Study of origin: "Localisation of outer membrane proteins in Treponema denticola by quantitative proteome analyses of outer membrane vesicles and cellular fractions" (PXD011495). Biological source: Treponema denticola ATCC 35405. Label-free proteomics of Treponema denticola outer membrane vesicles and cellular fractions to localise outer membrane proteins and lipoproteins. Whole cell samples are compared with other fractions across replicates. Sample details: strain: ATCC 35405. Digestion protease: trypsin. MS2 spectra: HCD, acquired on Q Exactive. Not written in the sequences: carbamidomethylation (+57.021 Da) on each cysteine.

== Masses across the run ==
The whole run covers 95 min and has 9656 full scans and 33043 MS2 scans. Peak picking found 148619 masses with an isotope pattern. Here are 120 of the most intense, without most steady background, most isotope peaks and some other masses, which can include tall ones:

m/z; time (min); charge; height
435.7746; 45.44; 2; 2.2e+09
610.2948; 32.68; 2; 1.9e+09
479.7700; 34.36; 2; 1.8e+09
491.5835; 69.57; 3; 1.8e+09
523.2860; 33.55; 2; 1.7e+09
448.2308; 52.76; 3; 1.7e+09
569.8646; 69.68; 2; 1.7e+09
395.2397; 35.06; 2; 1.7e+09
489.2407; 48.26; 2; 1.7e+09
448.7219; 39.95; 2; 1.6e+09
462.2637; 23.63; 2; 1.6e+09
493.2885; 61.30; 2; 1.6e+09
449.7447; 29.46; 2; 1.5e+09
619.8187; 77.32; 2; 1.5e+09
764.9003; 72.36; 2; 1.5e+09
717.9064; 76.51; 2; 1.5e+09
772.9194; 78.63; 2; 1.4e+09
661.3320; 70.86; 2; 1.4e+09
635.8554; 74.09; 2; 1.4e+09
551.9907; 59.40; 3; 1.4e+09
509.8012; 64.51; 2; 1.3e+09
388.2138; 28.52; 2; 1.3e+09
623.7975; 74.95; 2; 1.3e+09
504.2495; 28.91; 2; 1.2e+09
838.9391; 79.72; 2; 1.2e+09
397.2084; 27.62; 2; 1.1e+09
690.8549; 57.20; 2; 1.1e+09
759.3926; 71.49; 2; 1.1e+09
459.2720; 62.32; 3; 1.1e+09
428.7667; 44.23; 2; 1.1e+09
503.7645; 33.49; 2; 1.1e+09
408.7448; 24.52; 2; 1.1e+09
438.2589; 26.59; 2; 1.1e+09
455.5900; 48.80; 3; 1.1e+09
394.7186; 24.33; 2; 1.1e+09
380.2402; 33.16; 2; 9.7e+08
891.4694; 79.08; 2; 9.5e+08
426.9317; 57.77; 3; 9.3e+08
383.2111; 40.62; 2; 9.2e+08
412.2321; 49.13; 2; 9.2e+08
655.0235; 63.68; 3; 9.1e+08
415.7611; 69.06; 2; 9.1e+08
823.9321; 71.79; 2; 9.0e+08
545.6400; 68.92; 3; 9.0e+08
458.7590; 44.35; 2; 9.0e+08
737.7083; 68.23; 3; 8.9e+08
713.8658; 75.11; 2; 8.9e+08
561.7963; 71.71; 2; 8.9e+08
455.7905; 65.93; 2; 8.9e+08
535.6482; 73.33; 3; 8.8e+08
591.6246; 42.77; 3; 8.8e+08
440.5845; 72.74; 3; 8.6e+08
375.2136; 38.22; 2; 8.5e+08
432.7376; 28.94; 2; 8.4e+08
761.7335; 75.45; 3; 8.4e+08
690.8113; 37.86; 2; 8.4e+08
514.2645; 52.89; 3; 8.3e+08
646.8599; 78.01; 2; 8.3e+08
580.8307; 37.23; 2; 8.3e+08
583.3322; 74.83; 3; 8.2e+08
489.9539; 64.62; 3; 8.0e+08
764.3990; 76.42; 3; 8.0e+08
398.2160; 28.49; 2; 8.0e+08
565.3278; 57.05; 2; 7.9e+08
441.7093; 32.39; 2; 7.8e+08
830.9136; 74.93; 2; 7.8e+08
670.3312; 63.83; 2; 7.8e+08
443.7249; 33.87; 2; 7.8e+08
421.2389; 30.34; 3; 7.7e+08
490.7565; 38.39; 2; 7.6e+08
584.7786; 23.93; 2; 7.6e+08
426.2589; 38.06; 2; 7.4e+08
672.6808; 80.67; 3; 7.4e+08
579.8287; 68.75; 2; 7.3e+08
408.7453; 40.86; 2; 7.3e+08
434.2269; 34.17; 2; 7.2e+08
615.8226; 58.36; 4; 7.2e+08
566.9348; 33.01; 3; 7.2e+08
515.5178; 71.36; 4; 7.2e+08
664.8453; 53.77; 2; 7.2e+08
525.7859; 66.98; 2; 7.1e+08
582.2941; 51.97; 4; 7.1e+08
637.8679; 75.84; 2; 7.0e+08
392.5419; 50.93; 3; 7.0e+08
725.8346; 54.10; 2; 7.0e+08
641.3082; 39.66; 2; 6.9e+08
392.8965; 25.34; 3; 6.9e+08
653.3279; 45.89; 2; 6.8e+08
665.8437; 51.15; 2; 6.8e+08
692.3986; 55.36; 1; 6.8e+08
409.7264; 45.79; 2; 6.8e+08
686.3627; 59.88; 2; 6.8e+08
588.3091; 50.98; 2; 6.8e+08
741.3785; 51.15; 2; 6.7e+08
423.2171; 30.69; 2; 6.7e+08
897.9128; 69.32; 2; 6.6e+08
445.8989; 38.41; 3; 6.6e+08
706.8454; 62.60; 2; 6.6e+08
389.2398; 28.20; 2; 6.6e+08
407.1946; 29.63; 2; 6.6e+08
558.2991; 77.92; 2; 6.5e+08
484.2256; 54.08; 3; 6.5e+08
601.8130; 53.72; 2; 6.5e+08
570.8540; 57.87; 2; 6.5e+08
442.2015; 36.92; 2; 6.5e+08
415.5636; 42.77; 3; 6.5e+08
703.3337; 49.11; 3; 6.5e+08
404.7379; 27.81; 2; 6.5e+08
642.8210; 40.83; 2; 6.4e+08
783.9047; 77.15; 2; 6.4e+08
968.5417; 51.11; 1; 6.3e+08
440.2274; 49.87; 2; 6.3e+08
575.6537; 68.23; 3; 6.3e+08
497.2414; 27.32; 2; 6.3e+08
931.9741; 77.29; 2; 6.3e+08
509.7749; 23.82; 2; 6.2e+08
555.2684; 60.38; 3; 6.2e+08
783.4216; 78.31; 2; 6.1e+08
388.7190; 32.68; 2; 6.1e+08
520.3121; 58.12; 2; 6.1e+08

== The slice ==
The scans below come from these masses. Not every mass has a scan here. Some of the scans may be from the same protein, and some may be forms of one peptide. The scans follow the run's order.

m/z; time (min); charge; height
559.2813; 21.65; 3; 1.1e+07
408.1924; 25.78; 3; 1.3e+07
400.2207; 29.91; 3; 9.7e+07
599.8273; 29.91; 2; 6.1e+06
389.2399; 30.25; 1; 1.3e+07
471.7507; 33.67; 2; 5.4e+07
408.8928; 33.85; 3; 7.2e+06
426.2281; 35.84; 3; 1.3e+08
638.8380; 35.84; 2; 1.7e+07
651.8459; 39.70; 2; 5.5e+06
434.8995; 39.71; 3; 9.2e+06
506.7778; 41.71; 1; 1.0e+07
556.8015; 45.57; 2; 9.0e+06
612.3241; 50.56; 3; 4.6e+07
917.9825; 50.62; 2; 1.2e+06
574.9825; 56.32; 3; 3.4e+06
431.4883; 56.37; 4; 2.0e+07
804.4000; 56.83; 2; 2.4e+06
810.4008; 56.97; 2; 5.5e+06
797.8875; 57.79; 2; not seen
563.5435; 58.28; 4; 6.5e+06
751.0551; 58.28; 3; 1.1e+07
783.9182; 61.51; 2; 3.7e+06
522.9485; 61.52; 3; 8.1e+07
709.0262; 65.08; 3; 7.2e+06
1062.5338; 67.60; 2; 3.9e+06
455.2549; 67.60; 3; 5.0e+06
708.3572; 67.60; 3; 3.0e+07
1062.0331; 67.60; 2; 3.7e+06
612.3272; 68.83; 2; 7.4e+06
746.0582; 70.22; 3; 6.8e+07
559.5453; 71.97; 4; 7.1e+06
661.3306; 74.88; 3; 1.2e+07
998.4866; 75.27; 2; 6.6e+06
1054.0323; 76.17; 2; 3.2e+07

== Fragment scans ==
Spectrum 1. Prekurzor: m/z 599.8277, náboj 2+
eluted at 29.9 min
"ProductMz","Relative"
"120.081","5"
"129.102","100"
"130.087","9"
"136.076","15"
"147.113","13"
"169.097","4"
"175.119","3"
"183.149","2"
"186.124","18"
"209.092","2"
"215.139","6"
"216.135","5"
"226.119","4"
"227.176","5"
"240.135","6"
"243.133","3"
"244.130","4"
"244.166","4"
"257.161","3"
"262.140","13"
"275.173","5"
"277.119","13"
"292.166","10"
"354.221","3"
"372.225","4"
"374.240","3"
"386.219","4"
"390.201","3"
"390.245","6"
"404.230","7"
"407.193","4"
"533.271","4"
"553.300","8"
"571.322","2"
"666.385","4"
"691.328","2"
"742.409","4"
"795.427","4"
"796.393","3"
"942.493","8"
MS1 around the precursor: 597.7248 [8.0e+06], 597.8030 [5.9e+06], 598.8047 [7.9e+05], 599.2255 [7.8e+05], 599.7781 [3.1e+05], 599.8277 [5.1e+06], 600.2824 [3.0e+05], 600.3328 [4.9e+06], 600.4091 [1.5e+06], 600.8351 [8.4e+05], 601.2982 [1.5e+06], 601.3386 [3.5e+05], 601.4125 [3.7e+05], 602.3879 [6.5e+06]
Fragment matches: 147.113 -> y1 +K, 262.140 -> y2 +D, 553.300 -> y4 +YK, 666.385 -> y5 +I, 795.427 -> y6 +E, 942.493 -> y7 +F, 257.161 -> b3 +AGK, 404.230 -> b4 +F, 533.271 -> b5 +E, 129.102 -> y1-H2O, 130.087 -> y1-NH3, 244.130 -> y2-H2O, 372.225 -> y3-H2O, 240.135 -> b3-NH3, 386.219 -> b4-H2O, 390.201 -> internal FEI, 407.193 -> internal YKD, 120.081 -> imm(F), 136.076 -> imm(Y)
First choice: AGKFEIYKDK [99%]
Protein: UPF0339 protein TDE_0826 (TDE_0826, Q73PH3)

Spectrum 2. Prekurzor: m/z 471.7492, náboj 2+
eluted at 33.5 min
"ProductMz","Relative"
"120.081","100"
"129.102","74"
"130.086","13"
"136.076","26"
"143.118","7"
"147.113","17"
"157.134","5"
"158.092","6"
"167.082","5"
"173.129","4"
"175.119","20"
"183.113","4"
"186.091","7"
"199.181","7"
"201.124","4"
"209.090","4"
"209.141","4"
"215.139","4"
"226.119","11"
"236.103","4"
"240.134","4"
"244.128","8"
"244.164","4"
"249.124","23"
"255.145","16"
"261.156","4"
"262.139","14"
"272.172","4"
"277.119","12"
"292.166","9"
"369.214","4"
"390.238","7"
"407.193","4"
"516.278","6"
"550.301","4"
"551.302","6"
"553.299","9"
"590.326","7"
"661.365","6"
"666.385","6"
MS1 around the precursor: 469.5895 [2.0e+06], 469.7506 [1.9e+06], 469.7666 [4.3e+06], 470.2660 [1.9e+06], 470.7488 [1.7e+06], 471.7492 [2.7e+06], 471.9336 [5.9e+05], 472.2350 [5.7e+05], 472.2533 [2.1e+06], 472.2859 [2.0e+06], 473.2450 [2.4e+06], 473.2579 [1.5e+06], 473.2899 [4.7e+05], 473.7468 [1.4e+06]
Against scan 1, the neutral mass is about 256.16 Da lighter. The peaks in common include scan 1's y1, y2, y4 and y5. Shifted by that mass: that scan's b5 to 277.119 (b2 here).
Fragment matches: 147.113 -> y1 +K, 262.139 -> y2 +D, 390.238 -> y3 +K, 553.299 -> y4 +Y, 666.385 -> y5 +I, 277.119 -> b2 +FE, 129.102 -> y1-H2O, 130.086 -> y1-NH3, 244.128 -> y2-H2O, 249.124 -> a2, 292.166 -> internal YK, 407.193 -> internal YKD, 120.081 -> imm(F), 136.076 -> imm(Y)
First choice: FEIYKDK [90%]
Protein: UPF0339 protein TDE_0826 (TDE_0826, Q73PH3)

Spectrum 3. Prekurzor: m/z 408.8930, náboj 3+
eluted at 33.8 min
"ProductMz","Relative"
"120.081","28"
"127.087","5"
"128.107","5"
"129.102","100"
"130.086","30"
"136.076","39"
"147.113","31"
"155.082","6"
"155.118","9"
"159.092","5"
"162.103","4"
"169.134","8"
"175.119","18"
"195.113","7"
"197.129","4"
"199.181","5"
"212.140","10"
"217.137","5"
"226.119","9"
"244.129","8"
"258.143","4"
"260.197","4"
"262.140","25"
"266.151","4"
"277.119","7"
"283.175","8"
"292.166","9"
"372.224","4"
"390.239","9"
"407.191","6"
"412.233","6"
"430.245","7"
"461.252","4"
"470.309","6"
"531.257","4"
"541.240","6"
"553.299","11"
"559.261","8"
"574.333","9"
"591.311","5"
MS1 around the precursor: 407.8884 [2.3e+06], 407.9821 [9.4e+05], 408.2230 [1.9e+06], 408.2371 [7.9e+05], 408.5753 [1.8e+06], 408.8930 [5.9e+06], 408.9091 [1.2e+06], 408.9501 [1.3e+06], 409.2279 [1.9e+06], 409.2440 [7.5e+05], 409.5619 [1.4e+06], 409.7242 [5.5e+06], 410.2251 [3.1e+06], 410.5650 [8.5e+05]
Compared with scan 1, this peptide measures about 26.02 Da heavier. Recurring here: scan 1's y1, y2 and y4. Shifted by that mass: scan 1's b3 to 283.175, b4 to 430.245.
Fragment matches: 147.113 -> y1 +K, 262.140 -> y2 +D, 390.239 -> y3 +K, 553.299 -> y4 +Y, 155.082 -> b2 +(+26.02)-AG, 283.175 -> b3 +K, 430.245 -> b4 +F, 129.102 -> y1-H2O, 130.086 -> y1-NH3, 244.129 -> y2-H2O, 372.224 -> y3-H2O, 266.151 -> b3-NH3, 412.233 -> b4-H2O, 127.087 -> a2, 277.119 -> internal FE, 292.166 -> internal YK, 407.191 -> internal YKD, 120.081 -> imm(F), 136.076 -> imm(Y)
First choice: (+26.02)-AGKFEIYKDK [85%]; else other [15%]
Protein: UPF0339 protein TDE_0826 (TDE_0826, Q73PH3)

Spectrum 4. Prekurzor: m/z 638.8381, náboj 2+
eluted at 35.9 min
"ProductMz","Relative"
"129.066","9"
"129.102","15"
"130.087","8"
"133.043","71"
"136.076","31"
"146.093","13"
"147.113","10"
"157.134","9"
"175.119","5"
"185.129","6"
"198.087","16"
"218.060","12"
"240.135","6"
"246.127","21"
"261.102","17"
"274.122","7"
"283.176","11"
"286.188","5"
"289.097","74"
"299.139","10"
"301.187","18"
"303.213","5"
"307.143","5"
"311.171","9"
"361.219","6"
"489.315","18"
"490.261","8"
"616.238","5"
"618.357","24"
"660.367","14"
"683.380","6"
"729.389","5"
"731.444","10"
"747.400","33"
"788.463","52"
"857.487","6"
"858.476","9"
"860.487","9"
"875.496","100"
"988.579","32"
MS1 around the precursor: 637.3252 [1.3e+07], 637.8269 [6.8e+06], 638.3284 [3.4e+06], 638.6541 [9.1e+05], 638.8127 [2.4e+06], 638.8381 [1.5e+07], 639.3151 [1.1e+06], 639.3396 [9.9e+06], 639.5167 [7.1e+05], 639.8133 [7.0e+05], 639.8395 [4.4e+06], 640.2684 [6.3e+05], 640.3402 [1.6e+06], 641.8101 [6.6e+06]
Fragment matches: 147.113 -> y1 +K, 303.213 -> y2 +R, 489.315 -> y4 +SV, 618.357 -> y5 +E, 731.444 -> y6 +I, 788.463 -> y7 +G, 875.496 -> y8 +S, 988.579 -> y9 +L, 129.066 -> b2 +AG, 289.097 -> b3 +C, 129.102 -> y1-H2O, 130.087 -> y1-NH3, 286.188 -> y2-NH3, 857.487 -> y8-H2O, 858.476 -> y8-NH3, 261.102 -> a3, 218.060 -> internal GC, 246.127 -> internal CL-CO, 274.122 -> internal CL, 133.043 -> imm(C(cam))
First choice: AGCLSGIESVRK [99%]
Protein: UPF0339 protein TDE_0826 (TDE_0826, Q73PH3)

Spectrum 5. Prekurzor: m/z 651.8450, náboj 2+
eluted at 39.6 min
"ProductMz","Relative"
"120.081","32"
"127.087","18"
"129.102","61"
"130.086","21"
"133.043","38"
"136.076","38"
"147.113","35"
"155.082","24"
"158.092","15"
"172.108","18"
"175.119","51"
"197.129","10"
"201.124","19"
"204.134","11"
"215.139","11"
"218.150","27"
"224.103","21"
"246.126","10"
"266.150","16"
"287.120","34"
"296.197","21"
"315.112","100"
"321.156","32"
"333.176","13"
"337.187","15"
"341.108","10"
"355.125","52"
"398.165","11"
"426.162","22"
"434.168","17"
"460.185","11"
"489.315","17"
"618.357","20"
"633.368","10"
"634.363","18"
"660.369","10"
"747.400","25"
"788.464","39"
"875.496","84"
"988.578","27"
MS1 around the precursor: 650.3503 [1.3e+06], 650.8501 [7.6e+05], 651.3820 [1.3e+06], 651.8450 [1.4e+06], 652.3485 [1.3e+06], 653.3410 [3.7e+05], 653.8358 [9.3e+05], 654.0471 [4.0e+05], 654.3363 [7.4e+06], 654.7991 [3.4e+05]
Relative to scan 4, this peptide measures about 26.01 Da heavier. The peaks in common include that scan's y1, y4, y5, y7, y8 and y9. Shifted by that mass: that scan's b2 to 155.082, b3 to 315.112.
Fragment matches: 147.113 -> y1 +K, 489.315 -> y4 +SVR, 618.357 -> y5 +E, 788.464 -> y7 +GI, 875.496 -> y8 +S, 988.578 -> y9 +L, 155.082 -> b2 +(+26.02)-AG, 315.112 -> b3 +C, 129.102 -> y1-H2O, 130.086 -> y1-NH3, 127.087 -> a2, 287.120 -> a3, 133.043 -> imm(C(cam))
First choice: (+26.02)-AGCLSGIESVRK [85%]; else other [15%]
Protein: UPF0339 protein TDE_0826 (TDE_0826, Q73PH3)

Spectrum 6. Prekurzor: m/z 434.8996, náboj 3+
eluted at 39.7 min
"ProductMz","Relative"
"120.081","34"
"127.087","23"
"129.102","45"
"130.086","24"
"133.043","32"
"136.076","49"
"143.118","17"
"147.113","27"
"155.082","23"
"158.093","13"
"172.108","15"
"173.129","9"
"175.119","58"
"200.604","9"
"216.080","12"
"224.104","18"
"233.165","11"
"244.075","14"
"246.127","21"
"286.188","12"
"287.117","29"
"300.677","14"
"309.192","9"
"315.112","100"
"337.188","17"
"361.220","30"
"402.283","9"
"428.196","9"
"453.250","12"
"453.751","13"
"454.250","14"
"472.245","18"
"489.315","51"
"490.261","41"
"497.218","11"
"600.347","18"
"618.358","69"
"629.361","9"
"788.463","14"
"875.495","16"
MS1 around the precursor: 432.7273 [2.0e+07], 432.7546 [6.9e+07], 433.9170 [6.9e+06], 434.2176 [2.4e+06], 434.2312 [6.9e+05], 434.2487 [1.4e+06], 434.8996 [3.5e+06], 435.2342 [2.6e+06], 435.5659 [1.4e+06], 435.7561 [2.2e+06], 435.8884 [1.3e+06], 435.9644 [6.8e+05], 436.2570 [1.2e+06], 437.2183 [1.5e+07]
The same neutral mass as scan 5, in a different charge state and at about the same time. The peaks in common include that scan's b2, b3, y1, y4, y5, y7 and y8.
Fragment matches: 147.113 -> y1 +K, 402.283 -> y3 +VR, 489.315 -> y4 +S, 618.358 -> y5 +E, 788.463 -> y7 +GI, 875.495 -> y8 +S, 155.082 -> b2 +(+26.02)-AG, 315.112 -> b3 +C, 428.196 -> b4 +L, 129.102 -> y1-H2O, 130.086 -> y1-NH3, 286.188 -> y2-NH3, 600.347 -> y5-H2O, 300.677 -> y5-H2O 2+, 497.218 -> b5-H2O, 127.087 -> a2, 287.117 -> a3, 133.043 -> imm(C(cam))
First choice: (+26.02)-AGCLSGIESVRK [90%]
Protein: UPF0339 protein TDE_0826 (TDE_0826, Q73PH3)

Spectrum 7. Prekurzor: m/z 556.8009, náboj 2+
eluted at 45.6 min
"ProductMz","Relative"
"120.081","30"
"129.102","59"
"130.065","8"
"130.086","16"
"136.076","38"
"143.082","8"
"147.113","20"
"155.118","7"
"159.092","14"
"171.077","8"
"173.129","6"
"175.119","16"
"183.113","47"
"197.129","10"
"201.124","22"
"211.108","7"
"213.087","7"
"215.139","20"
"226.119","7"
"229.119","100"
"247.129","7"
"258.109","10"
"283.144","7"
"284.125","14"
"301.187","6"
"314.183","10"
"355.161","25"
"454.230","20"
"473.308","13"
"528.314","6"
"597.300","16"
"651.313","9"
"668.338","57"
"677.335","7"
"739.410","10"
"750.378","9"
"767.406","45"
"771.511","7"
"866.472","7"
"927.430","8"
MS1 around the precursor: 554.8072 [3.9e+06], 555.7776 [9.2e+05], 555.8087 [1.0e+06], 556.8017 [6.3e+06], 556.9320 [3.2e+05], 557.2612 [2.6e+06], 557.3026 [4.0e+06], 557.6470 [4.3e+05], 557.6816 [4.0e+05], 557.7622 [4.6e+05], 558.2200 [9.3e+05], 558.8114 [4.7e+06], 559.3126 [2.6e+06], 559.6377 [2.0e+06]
Fragment matches: 247.129 -> y2 +EV, 314.183 -> b3 +KNA, 597.300 -> b6 +PDA, 668.338 -> b7 +A, 767.406 -> b8 +V, 866.472 -> b9 +V, 229.119 -> y2-H2O, 226.119 -> b2-NH3, 651.313 -> b7-NH3, 750.378 -> b8-NH3, 739.410 -> a8, 258.109 -> internal DAA, 284.125 -> internal APD, 355.161 -> internal APDA, 454.230 -> internal PDAAV
First choice: KNAPDAAVVEV [99%]
Protein: UPF0339 protein TDE_0826 (TDE_0826, Q73PH3)

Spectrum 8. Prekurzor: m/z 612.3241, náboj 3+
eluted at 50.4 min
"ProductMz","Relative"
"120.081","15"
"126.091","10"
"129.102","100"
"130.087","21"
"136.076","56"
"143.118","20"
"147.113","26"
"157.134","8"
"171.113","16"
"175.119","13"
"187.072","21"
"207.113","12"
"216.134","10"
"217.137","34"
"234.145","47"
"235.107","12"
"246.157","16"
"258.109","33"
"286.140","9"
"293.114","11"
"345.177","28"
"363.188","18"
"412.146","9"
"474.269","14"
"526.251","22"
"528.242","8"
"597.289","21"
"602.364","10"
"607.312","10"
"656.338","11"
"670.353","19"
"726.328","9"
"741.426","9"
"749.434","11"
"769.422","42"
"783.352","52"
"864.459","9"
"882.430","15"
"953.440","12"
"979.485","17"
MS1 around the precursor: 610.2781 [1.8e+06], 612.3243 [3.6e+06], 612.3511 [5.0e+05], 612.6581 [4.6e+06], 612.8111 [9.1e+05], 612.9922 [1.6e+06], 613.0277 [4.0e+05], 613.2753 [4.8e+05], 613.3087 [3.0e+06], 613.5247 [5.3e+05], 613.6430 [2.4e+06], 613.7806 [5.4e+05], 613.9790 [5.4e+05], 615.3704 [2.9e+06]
Fragment matches: 147.113 -> y1 +K, 234.145 -> y2 +S, 363.188 -> y3 +E, 526.251 -> y4 +Y, 597.289 -> y5 +A, 726.328 -> y6 +E, 783.352 -> y7 +G, 882.430 -> y8 +V, 670.353 -> b7, 769.422 -> b8 +V, 129.102 -> y1-H2O, 130.087 -> y1-NH3, 216.134 -> y2-H2O, 345.177 -> y3-H2O, 741.426 -> a8, 143.118 -> internal AV-CO, 171.113 -> internal AV, 187.072 -> internal GE, 207.113 -> internal AY-CO, 235.107 -> internal AY, 258.109 -> internal GEA, 286.140 -> internal GEV, 293.114 -> internal YE, 136.076 -> imm(Y)
First choice: LKAGNGEVIAVGEAYESK [99%]
Protein: UPF0339 protein TDE_0826 (TDE_0826, Q73PH3)

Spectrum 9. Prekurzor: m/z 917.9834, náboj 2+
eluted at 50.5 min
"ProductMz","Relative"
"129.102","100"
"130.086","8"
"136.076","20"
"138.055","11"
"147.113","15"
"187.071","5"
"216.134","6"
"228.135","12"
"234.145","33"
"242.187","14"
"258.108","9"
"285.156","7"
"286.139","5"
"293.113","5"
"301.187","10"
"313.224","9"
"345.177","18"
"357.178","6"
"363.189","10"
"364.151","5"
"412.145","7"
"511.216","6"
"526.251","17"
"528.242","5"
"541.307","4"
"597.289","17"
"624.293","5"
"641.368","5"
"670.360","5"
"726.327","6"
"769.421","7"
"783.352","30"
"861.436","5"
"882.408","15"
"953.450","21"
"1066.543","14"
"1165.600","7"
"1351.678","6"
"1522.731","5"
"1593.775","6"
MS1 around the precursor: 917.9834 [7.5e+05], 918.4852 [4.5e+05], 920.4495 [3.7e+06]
The same neutral mass as scan 8, in a different charge state and at about the same time. Recurring here: that scan's b8, y1, y2, y3, y4, y5, y6 and y7.
Fragment matches: 147.113 -> y1 +K, 234.145 -> y2 +S, 363.189 -> y3 +E, 526.251 -> y4 +Y, 597.289 -> y5 +A, 726.327 -> y6 +E, 783.352 -> y7 +G, 953.450 -> y9 +AV, 1066.543 -> y10 +I, 1165.600 -> y11 +V, 1351.678 -> y13 +GE, 1522.731 -> y15 +GN, 1593.775 -> y16 +A, 861.436 -> y17 2+ +K, 242.187 -> b2 +LK, 313.224 -> b3 +A, 541.307 -> b6 +GNG, 670.360 -> b7 +E, 769.421 -> b8 +V, 129.102 -> y1-H2O, 130.086 -> y1-NH3, 216.134 -> y2-H2O, 345.177 -> y3-H2O, 187.071 -> internal GE, 228.135 -> internal AVG, 258.108 -> internal GEA, 286.139 -> internal GEV, 293.113 -> internal YE, 357.178 -> internal AVGE, 364.151 -> internal EAY, 136.076 -> imm(Y)
First choice: LKAGNGEVIAVGEAYESK [99%]
Protein: UPF0339 protein TDE_0826 (TDE_0826, Q73PH3)

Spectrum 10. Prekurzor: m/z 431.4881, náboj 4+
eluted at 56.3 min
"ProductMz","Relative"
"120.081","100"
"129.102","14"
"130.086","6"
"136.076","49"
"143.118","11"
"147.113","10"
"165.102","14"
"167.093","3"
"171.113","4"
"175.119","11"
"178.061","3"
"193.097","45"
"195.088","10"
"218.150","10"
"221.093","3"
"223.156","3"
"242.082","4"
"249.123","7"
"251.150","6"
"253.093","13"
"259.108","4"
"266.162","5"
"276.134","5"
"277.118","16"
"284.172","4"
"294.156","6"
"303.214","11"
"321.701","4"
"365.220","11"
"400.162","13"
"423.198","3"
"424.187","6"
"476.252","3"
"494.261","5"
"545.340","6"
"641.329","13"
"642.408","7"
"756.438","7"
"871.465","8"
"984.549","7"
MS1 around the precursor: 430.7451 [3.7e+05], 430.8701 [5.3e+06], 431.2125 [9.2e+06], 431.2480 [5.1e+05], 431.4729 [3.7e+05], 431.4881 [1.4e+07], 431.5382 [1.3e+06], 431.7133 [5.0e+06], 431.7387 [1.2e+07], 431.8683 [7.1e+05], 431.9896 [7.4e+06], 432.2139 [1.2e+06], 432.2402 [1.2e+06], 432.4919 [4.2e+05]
Fragment matches: 175.119 -> y1 +R, 303.214 -> y2 +K, 545.340 -> y4 +LE, 321.701 -> y5 2+ +P, 756.438 -> y6 +N, 871.465 -> y7 +D, 984.549 -> y8 +L, 276.134 -> b2 +FQ, 259.108 -> b2-NH3, 294.156 -> internal VGH, 423.198 -> internal GHLD, 120.081 -> imm(F)
First choice: FQAVVGHLDNPLEKR [99%]
Protein: Large ribosomal subunit protein uL29 (rpmC, Q73PM4)

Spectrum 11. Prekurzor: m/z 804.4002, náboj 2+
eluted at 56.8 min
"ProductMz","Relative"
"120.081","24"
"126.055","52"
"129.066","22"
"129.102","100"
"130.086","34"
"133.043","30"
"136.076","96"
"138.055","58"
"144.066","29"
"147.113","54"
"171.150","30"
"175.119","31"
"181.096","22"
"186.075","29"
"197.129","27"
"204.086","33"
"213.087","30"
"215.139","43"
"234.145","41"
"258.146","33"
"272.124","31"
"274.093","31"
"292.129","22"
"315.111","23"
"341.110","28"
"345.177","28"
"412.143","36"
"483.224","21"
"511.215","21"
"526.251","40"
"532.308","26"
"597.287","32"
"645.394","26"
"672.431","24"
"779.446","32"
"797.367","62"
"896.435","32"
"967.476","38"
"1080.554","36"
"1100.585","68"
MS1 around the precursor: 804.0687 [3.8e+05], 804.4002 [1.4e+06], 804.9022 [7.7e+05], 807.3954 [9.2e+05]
Relative to scan 8, the neutral mass is about 227.16 Da lighter. Recurring here: that scan's y1, y2, y4 and y5.
Fragment matches: 147.113 -> y1 +K, 234.145 -> y2 +S, 526.251 -> y4 +YE, 597.287 -> y5 +A, 797.367 -> y7 +GE(+14.02), 896.435 -> y8 +V, 967.476 -> y9 +A, 1080.554 -> y10 +I, 129.066 -> b2 +AG, 129.102 -> y1-H2O, 130.086 -> y1-NH3, 345.177 -> y3-H2O, 412.143 -> b5-NH3, 511.215 -> b6-NH3, 272.124 -> internal GE(+14.02)A, 136.076 -> imm(Y)
First choice: AGNGEVIAVGE(+14.02)AYESK [90%]
Protein: UPF0339 protein TDE_0826 (TDE_0826, Q73PH3)

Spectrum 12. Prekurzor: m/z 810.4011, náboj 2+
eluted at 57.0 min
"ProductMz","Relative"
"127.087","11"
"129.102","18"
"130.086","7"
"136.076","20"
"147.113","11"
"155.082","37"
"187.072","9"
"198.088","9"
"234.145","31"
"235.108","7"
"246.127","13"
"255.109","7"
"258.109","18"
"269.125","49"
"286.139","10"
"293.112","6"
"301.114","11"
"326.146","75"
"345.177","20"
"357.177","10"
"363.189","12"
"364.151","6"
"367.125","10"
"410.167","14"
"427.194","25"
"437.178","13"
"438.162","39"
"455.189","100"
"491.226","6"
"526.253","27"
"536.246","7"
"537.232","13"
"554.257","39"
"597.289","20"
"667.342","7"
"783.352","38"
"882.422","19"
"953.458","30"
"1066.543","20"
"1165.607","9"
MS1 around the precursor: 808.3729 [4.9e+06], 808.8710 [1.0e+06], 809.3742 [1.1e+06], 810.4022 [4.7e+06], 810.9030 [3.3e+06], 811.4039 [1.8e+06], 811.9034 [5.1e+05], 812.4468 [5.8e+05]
Relative to scan 11, the neutral mass is about 12.00 Da heavier. The peaks in common include that scan's y1, y2, y4 and y5.
Fragment matches: 147.113 -> y1 +K, 234.145 -> y2 +S, 363.189 -> y3 +E, 526.253 -> y4 +Y, 597.289 -> y5 +A, 783.352 -> y7 +GE, 882.422 -> y8 +V, 953.458 -> y9 +A, 1066.543 -> y10 +I, 1165.607 -> y11 +V, 155.082 -> b2 +(+26.02)-AG, 269.125 -> b3 +N, 326.146 -> b4 +G, 455.189 -> b5 +E, 554.257 -> b6 +V, 667.342 -> b7 +I, 129.102 -> y1-H2O, 130.086 -> y1-NH3, 345.177 -> y3-H2O, 437.178 -> b5-H2O, 438.162 -> b5-NH3, 536.246 -> b6-H2O, 537.232 -> b6-NH3, 127.087 -> a2, 427.194 -> a5, 187.072 -> internal GE, 235.108 -> internal AY, 258.109 -> internal GEA, 286.139 -> internal GEV, 293.112 -> internal YE, 301.114 -> internal NGE, 357.177 -> internal AVGE, 364.151 -> internal EAY, 136.076 -> imm(Y)
First choice: (+26.02)-AGNGEVIAVGEAYESK [85%]; else other [15%]
Protein: UPF0339 protein TDE_0826 (TDE_0826, Q73PH3)

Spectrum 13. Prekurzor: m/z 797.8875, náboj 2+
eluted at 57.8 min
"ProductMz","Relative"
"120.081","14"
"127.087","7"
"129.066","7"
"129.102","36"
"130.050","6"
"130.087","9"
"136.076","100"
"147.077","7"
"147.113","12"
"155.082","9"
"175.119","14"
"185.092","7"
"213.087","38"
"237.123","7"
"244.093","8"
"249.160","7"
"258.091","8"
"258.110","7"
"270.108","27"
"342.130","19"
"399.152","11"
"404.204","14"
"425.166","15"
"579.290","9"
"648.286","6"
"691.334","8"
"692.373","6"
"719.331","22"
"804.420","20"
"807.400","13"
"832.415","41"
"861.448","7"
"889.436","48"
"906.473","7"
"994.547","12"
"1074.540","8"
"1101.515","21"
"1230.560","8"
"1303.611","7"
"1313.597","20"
Fragment matches: no ion series assigned
First choice: unassigned

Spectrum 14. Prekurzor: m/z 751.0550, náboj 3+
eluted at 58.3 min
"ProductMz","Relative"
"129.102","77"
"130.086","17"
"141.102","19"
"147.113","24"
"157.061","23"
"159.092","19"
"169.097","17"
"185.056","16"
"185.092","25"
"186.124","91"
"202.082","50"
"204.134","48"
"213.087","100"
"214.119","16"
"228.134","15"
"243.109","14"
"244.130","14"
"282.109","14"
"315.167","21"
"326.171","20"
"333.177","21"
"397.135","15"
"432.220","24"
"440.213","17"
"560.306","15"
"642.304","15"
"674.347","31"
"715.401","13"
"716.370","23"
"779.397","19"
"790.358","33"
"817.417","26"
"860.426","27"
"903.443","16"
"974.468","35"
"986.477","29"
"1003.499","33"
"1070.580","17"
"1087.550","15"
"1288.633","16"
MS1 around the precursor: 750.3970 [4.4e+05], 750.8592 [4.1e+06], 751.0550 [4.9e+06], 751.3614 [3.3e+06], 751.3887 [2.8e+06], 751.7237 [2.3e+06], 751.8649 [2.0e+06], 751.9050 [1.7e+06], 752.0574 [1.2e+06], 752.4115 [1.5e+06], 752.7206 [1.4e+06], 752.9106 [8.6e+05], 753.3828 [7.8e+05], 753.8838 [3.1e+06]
Fragment matches: 147.113 -> y1 +K, 779.397 -> y6, 244.130 -> b2 +KD, 790.358 -> b8, 903.443 -> b9 +L, 129.102 -> y1-H2O, 130.086 -> y1-NH3, 715.401 -> y6-CH4SO, 1070.580 -> y9-CH4SO, 986.477 -> b10-H2O
First choice: KDSVTGSDLTINQIEEM(+15.99)VKK [90%]
Protein: Thioredoxin (trxA, Q73PQ3)

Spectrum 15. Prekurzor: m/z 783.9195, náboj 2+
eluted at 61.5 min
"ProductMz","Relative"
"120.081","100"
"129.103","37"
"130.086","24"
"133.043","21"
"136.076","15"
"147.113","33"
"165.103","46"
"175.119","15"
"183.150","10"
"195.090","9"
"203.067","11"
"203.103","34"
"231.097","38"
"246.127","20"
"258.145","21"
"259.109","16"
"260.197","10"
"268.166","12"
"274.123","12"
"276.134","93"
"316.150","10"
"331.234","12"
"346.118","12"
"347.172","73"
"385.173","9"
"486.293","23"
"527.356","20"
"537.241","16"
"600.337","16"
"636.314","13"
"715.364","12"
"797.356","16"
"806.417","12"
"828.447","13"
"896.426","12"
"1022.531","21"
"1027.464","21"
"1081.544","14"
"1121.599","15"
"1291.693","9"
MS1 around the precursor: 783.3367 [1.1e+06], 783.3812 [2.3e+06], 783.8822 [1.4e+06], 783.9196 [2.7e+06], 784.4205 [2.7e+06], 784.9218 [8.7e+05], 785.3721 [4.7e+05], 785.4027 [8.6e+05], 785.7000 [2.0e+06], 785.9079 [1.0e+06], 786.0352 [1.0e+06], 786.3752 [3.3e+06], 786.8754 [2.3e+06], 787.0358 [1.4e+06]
Relative to scan 10, the neutral mass is about 156.10 Da lighter. The peaks in common include that scan's b2. Moved by the same mass: scan 10's y2 to 147.113 (y1 here), y6 to 600.337 (y5 here), y7 to 715.364 (y6 here), y8 to 828.447 (y7 here).
Fragment matches: 147.113 -> y1 +K, 486.293 -> y4 +PLE, 600.337 -> y5 +N, 715.364 -> y6 +D, 828.447 -> y7 +L, 1022.531 -> y9 +GH, 1121.599 -> y10 +V, 276.134 -> b2 +FQ, 347.172 -> b3 +A, 1081.544 -> b10, 1291.693 -> b12 +PL, 129.103 -> y1-H2O, 130.086 -> y1-NH3, 258.145 -> y2-H2O, 259.109 -> b2-NH3, 195.090 -> internal GH, 120.081 -> imm(F)
First choice: FQAVVGHLDNPLEK [99%]
Protein: Large ribosomal subunit protein uL29 (rpmC, Q73PM4)

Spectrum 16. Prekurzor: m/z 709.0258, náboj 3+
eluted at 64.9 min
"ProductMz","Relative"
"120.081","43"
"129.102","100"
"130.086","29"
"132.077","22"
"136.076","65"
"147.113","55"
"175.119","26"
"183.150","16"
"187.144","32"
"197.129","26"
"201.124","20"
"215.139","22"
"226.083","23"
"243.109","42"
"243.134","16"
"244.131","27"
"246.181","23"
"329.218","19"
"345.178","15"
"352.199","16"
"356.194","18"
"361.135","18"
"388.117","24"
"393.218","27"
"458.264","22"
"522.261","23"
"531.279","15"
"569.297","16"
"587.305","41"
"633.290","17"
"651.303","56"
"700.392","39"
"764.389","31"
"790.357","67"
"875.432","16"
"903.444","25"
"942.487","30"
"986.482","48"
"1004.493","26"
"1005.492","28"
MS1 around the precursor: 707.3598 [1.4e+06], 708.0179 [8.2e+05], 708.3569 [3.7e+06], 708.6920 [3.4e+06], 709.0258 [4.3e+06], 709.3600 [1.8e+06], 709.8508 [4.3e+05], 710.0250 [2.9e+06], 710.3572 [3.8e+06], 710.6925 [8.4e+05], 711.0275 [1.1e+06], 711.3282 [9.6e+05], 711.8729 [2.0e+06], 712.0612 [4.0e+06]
Fragment matches: 147.113 -> y1 +K, 246.181 -> y2 +V, 393.218 -> y3 +M(+15.99), 522.261 -> y4 +E, 651.303 -> y5 +E, 764.389 -> y6 +I, 244.131 -> b2 +KD, 531.279 -> b5 +SVT, 790.357 -> b8 +GSD, 903.444 -> b9 +L, 1004.493 -> b10 +T, 129.102 -> y1-H2O, 130.086 -> y1-NH3, 329.218 -> y3-CH4SO, 458.264 -> y4-CH4SO, 587.305 -> y5-CH4SO, 633.290 -> y5-H2O, 700.392 -> y6-CH4SO, 942.487 -> y8-CH4SO, 986.482 -> b10-H2O, 345.178 -> internal SVTG, 356.194 -> internal INQ, 361.135 -> internal TGSD, 1005.492 -> b10 iso1
First choice: KDSVTGSDLTINQIEEM(+15.99)VK at M+2 [98%]
Protein: Thioredoxin (trxA, Q73PQ3)

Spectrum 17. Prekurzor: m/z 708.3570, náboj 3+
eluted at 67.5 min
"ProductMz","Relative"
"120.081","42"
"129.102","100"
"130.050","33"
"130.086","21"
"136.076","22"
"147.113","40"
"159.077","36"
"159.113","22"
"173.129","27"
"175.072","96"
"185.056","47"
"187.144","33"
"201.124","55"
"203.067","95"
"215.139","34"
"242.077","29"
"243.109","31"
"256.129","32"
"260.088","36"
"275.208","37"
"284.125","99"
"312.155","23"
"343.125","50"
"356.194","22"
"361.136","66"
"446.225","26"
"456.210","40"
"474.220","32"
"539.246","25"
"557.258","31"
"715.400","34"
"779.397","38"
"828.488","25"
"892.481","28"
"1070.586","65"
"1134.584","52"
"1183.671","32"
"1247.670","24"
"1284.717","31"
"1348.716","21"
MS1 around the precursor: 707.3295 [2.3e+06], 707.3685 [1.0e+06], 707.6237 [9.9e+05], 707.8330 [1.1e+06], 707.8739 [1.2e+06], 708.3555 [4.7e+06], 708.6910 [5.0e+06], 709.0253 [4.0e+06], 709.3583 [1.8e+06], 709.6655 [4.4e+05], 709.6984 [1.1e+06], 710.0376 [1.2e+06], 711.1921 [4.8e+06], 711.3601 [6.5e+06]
Fragment matches: 147.113 -> y1 +K, 275.208 -> y2 +K, 779.397 -> y6, 892.481 -> y7 +I, 1134.584 -> y9 +NQ, 1247.670 -> y10 +I, 1348.716 -> y11 +T, 203.067 -> b2 +DS, 129.102 -> y1-H2O, 130.086 -> y1-NH3, 715.400 -> y6-CH4SO, 828.488 -> y7-CH4SO, 1070.586 -> y9-CH4SO, 1183.671 -> y10-CH4SO, 1284.717 -> y11-CH4SO, 185.056 -> b2-H2O, 284.125 -> b3-H2O, 175.072 -> a2, 242.077 -> internal GSD-H2O, 260.088 -> internal GSD, 356.194 -> internal INQ, 361.136 -> internal TGSD
First choice: DSVTGSDLTINQIEEM(+15.99)VKK [90%]
Protein: Thioredoxin (trxA, Q73PQ3)

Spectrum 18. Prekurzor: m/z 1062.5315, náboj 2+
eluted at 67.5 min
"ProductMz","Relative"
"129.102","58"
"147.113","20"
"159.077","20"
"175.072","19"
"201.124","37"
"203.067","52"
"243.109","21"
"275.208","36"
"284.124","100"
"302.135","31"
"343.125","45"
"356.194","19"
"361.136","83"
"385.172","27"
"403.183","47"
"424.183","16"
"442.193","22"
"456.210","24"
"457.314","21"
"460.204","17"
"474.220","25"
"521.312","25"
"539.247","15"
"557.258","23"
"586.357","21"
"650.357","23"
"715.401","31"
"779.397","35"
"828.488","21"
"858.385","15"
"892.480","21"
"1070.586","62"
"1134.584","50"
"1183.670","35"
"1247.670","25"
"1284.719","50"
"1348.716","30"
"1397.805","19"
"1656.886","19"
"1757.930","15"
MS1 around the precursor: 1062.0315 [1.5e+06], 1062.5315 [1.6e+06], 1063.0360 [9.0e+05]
Fragment matches: 147.113 -> y1 +K, 275.208 -> y2 +K, 521.312 -> y4 +M(+15.99)V, 650.357 -> y5 +E, 779.397 -> y6 +E, 892.480 -> y7 +I, 1134.584 -> y9 +NQ, 1247.670 -> y10 +I, 1348.716 -> y11 +T, 203.067 -> b2 +DS, 302.135 -> b3 +V, 403.183 -> b4 +T, 460.204 -> b5 +G, 129.102 -> y1-H2O, 457.314 -> y4-CH4SO, 586.357 -> y5-CH4SO, 715.401 -> y6-CH4SO, 828.488 -> y7-CH4SO, 1070.586 -> y9-CH4SO, 1183.670 -> y10-CH4SO, 1284.719 -> y11-CH4SO, 1397.805 -> y12-CH4SO, 1656.886 -> y15-CH4SO, 1757.930 -> y16-CH4SO, 284.124 -> b3-H2O, 385.172 -> b4-H2O, 442.193 -> b5-H2O, 858.385 -> b9-H2O, 175.072 -> a2, 159.077 -> internal TG, 201.124 -> internal VT, 243.109 -> internal NQ, 356.194 -> internal INQ, 361.136 -> internal TGSD
First choice: DSVTGSDLTINQIEEM(+15.99)VKK at M+1 [99%]
Protein: Thioredoxin (trxA, Q73PQ3)

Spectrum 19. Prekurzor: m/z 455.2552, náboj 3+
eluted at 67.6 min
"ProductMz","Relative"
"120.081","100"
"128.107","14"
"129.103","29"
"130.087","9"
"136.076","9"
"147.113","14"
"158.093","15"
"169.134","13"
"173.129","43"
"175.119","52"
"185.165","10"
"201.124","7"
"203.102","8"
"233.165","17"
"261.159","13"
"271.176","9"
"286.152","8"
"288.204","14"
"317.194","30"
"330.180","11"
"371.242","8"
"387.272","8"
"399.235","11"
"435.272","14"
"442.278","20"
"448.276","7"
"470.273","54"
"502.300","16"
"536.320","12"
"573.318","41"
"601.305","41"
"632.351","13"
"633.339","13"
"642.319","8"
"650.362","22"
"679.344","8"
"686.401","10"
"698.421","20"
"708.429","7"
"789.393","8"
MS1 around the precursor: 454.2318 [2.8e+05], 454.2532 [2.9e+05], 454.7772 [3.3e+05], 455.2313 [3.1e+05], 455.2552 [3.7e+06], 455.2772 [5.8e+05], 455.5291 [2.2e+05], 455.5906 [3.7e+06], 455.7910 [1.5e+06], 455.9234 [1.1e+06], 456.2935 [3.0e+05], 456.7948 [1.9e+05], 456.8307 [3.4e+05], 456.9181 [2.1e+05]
Fragment matches: 175.119 -> y1 +R, 288.204 -> y2 +I, 435.272 -> y3 +F, 536.320 -> y4 +T, 650.362 -> y5 +N, 286.152 -> b2 +RE, 399.235 -> b3 +I, 470.273 -> b4 +A, 158.093 -> y1-NH3, 271.176 -> y2-NH3, 632.351 -> y5-H2O, 633.339 -> y5-NH3, 371.242 -> a3, 442.278 -> a4, 233.165 -> internal FI-CO, 261.159 -> internal FI, 120.081 -> imm(F)
First choice: REIAMLNTFIR [99%]
Protein: Large ribosomal subunit protein uL29 (rpmC, Q73PM4)

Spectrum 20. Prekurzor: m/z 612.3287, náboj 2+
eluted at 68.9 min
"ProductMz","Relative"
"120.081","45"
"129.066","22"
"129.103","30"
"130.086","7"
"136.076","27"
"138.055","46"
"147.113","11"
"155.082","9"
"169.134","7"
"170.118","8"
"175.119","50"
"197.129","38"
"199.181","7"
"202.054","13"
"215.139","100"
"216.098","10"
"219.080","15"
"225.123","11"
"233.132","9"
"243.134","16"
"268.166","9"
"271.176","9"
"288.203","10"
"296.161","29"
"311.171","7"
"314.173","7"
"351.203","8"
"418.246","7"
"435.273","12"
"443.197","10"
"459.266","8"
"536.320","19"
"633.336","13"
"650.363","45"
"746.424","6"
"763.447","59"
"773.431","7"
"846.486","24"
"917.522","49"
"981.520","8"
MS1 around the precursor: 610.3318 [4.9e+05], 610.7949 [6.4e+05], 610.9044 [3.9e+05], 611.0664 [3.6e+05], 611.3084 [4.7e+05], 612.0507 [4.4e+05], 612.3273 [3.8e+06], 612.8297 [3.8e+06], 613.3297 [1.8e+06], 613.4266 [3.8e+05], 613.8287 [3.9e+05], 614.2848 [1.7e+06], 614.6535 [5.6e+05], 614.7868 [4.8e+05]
Against scan 19, the neutral mass is about 140.10 Da lighter. The peaks in common include that scan's y1, y2, y3, y4 and y5.
Fragment matches: 175.119 -> y1 +R, 288.203 -> y2 +I, 435.273 -> y3 +F, 536.320 -> y4 +T, 650.363 -> y5 +N, 763.447 -> y6 +L, 981.520 -> y8 +AM(+15.99), 243.134 -> b2 +EI, 314.173 -> b3 +A, 271.176 -> y2-NH3, 418.246 -> y3-NH3, 633.336 -> y5-NH3, 746.424 -> y6-NH3, 846.486 -> y7-CH4SO, 917.522 -> y8-CH4SO, 225.123 -> b2-H2O, 296.161 -> b3-H2O, 443.197 -> b4-H2O, 215.139 -> a2, 216.098 -> internal NT, 219.080 -> internal AM(+15.99), 120.081 -> imm(F)
First choice: EIAM(+15.99)LNTFIR [99%]
Protein: Large ribosomal subunit protein uL29 (rpmC, Q73PM4)

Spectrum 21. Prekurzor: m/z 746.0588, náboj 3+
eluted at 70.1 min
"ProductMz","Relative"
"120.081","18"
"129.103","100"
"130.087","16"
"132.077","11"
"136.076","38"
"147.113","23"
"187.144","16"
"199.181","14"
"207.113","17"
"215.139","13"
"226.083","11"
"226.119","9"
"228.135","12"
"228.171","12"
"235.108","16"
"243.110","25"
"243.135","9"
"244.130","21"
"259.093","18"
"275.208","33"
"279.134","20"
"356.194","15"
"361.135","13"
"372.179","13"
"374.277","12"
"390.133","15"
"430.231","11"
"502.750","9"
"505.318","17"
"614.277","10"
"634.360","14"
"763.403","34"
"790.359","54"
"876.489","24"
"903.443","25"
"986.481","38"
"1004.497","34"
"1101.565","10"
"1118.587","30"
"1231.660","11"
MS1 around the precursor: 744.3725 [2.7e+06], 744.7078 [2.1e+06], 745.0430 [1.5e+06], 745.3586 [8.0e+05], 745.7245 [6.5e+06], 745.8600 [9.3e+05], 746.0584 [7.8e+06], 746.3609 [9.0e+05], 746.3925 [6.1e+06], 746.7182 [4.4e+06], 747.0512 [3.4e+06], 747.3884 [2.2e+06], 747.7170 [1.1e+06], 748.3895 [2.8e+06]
Fragment matches: 147.113 -> y1 +K, 275.208 -> y2 +K, 374.277 -> y3 +V, 505.318 -> y4 +M, 634.360 -> y5 +E, 763.403 -> y6 +E, 876.489 -> y7 +I, 1118.587 -> y9 +NQ, 244.130 -> b2 +KD, 430.231 -> b4 +SV, 790.359 -> b8, 903.443 -> b9 +L, 1004.497 -> b10 +T, 502.750 -> b10 2+, 129.103 -> y1-H2O, 130.087 -> y1-NH3, 1101.565 -> y9-NH3, 226.119 -> b2-H2O, 986.481 -> b10-H2O, 187.144 -> internal LT-CO, 215.139 -> internal LT, 228.135 -> internal IN, 228.171 -> internal VK, 243.110 -> internal NQ, 243.135 -> internal IE, 259.093 -> internal EE, 356.194 -> internal INQ, 361.135 -> internal TGSD, 372.179 -> internal IEE, 390.133 -> internal EEM
First choice: KDSVTGSDLTINQIEEMVKK at M+1 [99%]
Protein: Thioredoxin (trxA, Q73PQ3)

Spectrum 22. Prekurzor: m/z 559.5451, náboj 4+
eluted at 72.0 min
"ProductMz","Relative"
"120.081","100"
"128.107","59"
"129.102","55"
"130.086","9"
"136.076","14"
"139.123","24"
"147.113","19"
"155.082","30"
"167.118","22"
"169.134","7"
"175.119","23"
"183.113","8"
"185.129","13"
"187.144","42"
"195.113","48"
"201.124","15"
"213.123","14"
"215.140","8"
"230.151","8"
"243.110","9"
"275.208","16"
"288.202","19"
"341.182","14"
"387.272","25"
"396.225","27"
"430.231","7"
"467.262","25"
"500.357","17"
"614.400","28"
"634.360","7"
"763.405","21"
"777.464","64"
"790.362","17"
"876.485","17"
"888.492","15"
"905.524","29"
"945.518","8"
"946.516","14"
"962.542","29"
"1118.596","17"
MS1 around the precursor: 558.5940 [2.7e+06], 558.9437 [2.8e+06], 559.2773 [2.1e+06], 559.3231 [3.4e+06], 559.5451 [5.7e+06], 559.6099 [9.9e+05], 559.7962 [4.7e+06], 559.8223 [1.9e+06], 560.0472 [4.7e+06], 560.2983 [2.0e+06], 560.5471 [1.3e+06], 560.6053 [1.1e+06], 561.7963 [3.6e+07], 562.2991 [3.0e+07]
Against scan 14, the neutral mass is about 15.99 Da lighter. The peaks in common include scan 14's b8 and y1. Moved by the same mass: scan 14's y6 to 763.405.
Fragment matches: 147.113 -> y1 +K, 275.208 -> y2 +K, 634.360 -> y5 +EMV, 763.405 -> y6 +E, 876.485 -> y7 +I, 1118.596 -> y9 +NQ, 430.231 -> b4, 790.362 -> b8, 129.102 -> y1-H2O, 130.086 -> y1-NH3
First choice: KDSVTGSDLTINQIEEMVKK [90%]
Protein: Thioredoxin (trxA, Q73PQ3)

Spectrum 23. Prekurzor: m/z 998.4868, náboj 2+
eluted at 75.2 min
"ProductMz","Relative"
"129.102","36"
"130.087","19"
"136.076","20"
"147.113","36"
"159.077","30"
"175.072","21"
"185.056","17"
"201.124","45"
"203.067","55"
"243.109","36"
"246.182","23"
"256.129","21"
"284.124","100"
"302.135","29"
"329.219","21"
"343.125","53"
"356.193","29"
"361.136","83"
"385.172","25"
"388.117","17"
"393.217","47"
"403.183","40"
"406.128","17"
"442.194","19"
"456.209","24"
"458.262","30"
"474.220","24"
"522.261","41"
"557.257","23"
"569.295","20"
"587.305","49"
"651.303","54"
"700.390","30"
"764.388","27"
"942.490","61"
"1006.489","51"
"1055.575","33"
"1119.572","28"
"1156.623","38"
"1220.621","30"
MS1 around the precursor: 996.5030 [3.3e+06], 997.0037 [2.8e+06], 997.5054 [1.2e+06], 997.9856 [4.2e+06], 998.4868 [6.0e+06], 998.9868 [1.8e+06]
Fragment matches: 147.113 -> y1 +K, 246.182 -> y2 +V, 393.217 -> y3 +M(+15.99), 522.261 -> y4 +E, 651.303 -> y5 +E, 764.388 -> y6 +I, 1006.489 -> y8 +NQ, 1119.572 -> y9 +I, 1220.621 -> y10 +T, 203.067 -> b2 +DS, 302.135 -> b3 +V, 403.183 -> b4 +T, 129.102 -> y1-H2O, 130.087 -> y1-NH3, 329.219 -> y3-CH4SO, 458.262 -> y4-CH4SO, 587.305 -> y5-CH4SO, 700.390 -> y6-CH4SO, 942.490 -> y8-CH4SO, 1055.575 -> y9-CH4SO, 1156.623 -> y10-CH4SO, 185.056 -> b2-H2O, 284.124 -> b3-H2O, 385.172 -> b4-H2O, 442.194 -> b5-H2O, 175.072 -> a2, 159.077 -> internal TG, 201.124 -> internal VT, 243.109 -> internal NQ, 356.193 -> internal INQ, 361.136 -> internal TGSD, 388.117 -> internal EEM(+15.99)-H2O, 406.128 -> internal EEM(+15.99)
First choice: DSVTGSDLTINQIEEM(+15.99)VK at M+1 [99%]
Protein: Thioredoxin (trxA, Q73PQ3)

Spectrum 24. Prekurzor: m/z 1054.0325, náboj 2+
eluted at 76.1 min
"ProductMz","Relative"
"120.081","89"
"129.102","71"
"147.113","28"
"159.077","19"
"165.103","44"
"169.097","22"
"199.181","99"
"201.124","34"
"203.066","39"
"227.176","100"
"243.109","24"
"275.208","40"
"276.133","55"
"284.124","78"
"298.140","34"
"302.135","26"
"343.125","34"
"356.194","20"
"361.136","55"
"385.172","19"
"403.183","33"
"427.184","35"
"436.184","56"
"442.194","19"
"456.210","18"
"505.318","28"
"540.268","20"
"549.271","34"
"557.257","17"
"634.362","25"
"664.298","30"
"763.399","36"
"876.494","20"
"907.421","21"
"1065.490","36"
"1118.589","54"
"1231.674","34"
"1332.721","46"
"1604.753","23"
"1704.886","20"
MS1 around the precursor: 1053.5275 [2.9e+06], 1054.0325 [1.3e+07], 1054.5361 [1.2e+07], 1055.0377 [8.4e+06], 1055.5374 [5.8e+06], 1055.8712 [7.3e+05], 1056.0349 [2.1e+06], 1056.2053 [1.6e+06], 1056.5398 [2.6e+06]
Compared with scan 17, this peptide measures about 16.00 Da lighter. The peaks in common include scan 17's b2, y1 and y2. Shifted by that mass: scan 17's y6 to 763.399, y7 to 876.494, y9 to 1118.589, y10 to 1231.674, y11 to 1332.721.
Fragment matches: 147.113 -> y1 +K, 275.208 -> y2 +K, 505.318 -> y4 +MV, 634.362 -> y5 +E, 763.399 -> y6 +E, 876.494 -> y7 +I, 1118.589 -> y9 +NQ, 1231.674 -> y10 +I, 1332.721 -> y11 +T, 1704.886 -> y15, 203.066 -> b2 +DS, 302.135 -> b3 +V, 403.183 -> b4 +T, 129.102 -> y1-H2O, 284.124 -> b3-H2O, 385.172 -> b4-H2O, 442.194 -> b5-H2O, 356.194 -> internal INQ, 361.136 -> internal TGSD
First choice: DSVTGSDLTINQIEEMVKK [99%]
Protein: Thioredoxin (trxA, Q73PQ3)

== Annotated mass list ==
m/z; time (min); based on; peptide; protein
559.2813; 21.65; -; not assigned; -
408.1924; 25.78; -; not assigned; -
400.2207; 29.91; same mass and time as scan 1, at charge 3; AGKFEIYKDK; TDE_0826
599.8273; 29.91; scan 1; AGKFEIYKDK; TDE_0826
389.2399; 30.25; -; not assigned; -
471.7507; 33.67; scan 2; FEIYKDK; TDE_0826
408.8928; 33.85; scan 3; (+26.02)-AGKFEIYKDK; TDE_0826
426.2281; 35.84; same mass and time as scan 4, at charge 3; AGCLSGIESVRK; TDE_0826
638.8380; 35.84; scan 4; AGCLSGIESVRK; TDE_0826
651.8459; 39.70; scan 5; (+26.02)-AGCLSGIESVRK; TDE_0826
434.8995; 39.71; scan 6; (+26.02)-AGCLSGIESVRK; TDE_0826
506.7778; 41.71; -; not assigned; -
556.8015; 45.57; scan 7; KNAPDAAVVEV; TDE_0826
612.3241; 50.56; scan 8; LKAGNGEVIAVGEAYESK; TDE_0826
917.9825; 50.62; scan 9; LKAGNGEVIAVGEAYESK; TDE_0826
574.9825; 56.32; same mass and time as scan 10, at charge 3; FQAVVGHLDNPLEKR; rpmC
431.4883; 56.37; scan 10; FQAVVGHLDNPLEKR; rpmC
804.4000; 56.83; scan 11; AGNGEVIAVGE(+14.02)AYESK; TDE_0826
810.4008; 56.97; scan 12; (+26.02)-AGNGEVIAVGEAYESK; TDE_0826
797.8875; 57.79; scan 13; not assigned; -
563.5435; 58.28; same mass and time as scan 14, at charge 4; KDSVTGSDLTINQIEEM(+15.99)VKK; trxA
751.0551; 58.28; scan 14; KDSVTGSDLTINQIEEM(+15.99)VKK; trxA
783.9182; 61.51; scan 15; FQAVVGHLDNPLEK; rpmC
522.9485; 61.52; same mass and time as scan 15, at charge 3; FQAVVGHLDNPLEK; rpmC
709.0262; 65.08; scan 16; KDSVTGSDLTINQIEEM(+15.99)VK at M+2; trxA
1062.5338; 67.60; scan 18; DSVTGSDLTINQIEEM(+15.99)VKK at M+1; trxA
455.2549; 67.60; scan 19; REIAMLNTFIR; rpmC
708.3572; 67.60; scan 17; DSVTGSDLTINQIEEM(+15.99)VKK; trxA
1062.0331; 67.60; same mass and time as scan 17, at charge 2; DSVTGSDLTINQIEEM(+15.99)VKK; trxA
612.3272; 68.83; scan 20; EIAM(+15.99)LNTFIR; rpmC
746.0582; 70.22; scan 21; KDSVTGSDLTINQIEEMVKK at M+1; trxA
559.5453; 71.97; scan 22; KDSVTGSDLTINQIEEMVKK; trxA
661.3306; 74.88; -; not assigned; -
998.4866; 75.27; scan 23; DSVTGSDLTINQIEEM(+15.99)VK at M+1; trxA
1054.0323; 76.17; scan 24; DSVTGSDLTINQIEEMVKK; trxA

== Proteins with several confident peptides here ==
- Scans 1, 2, 3, 4, 5, 6, 7, 8, 9, 11 and 12: 6 peptides of UPF0339 protein TDE_0826 (TDE_0826, Q73PH3). These scans cover residues 2-11 and 19-58 of its 58 residues.
- Scans 10, 15, 19 and 20: 4 peptides of Large ribosomal subunit protein uL29 (rpmC, Q73PM4). These scans cover residues 31-45 and 49-59 of its 69 residues.
- Scans 14, 16, 17, 18, 21, 22, 23 and 24: 4 peptides of Thioredoxin (trxA, Q73PQ3). These scans cover residues 84-103 of its 105 residues.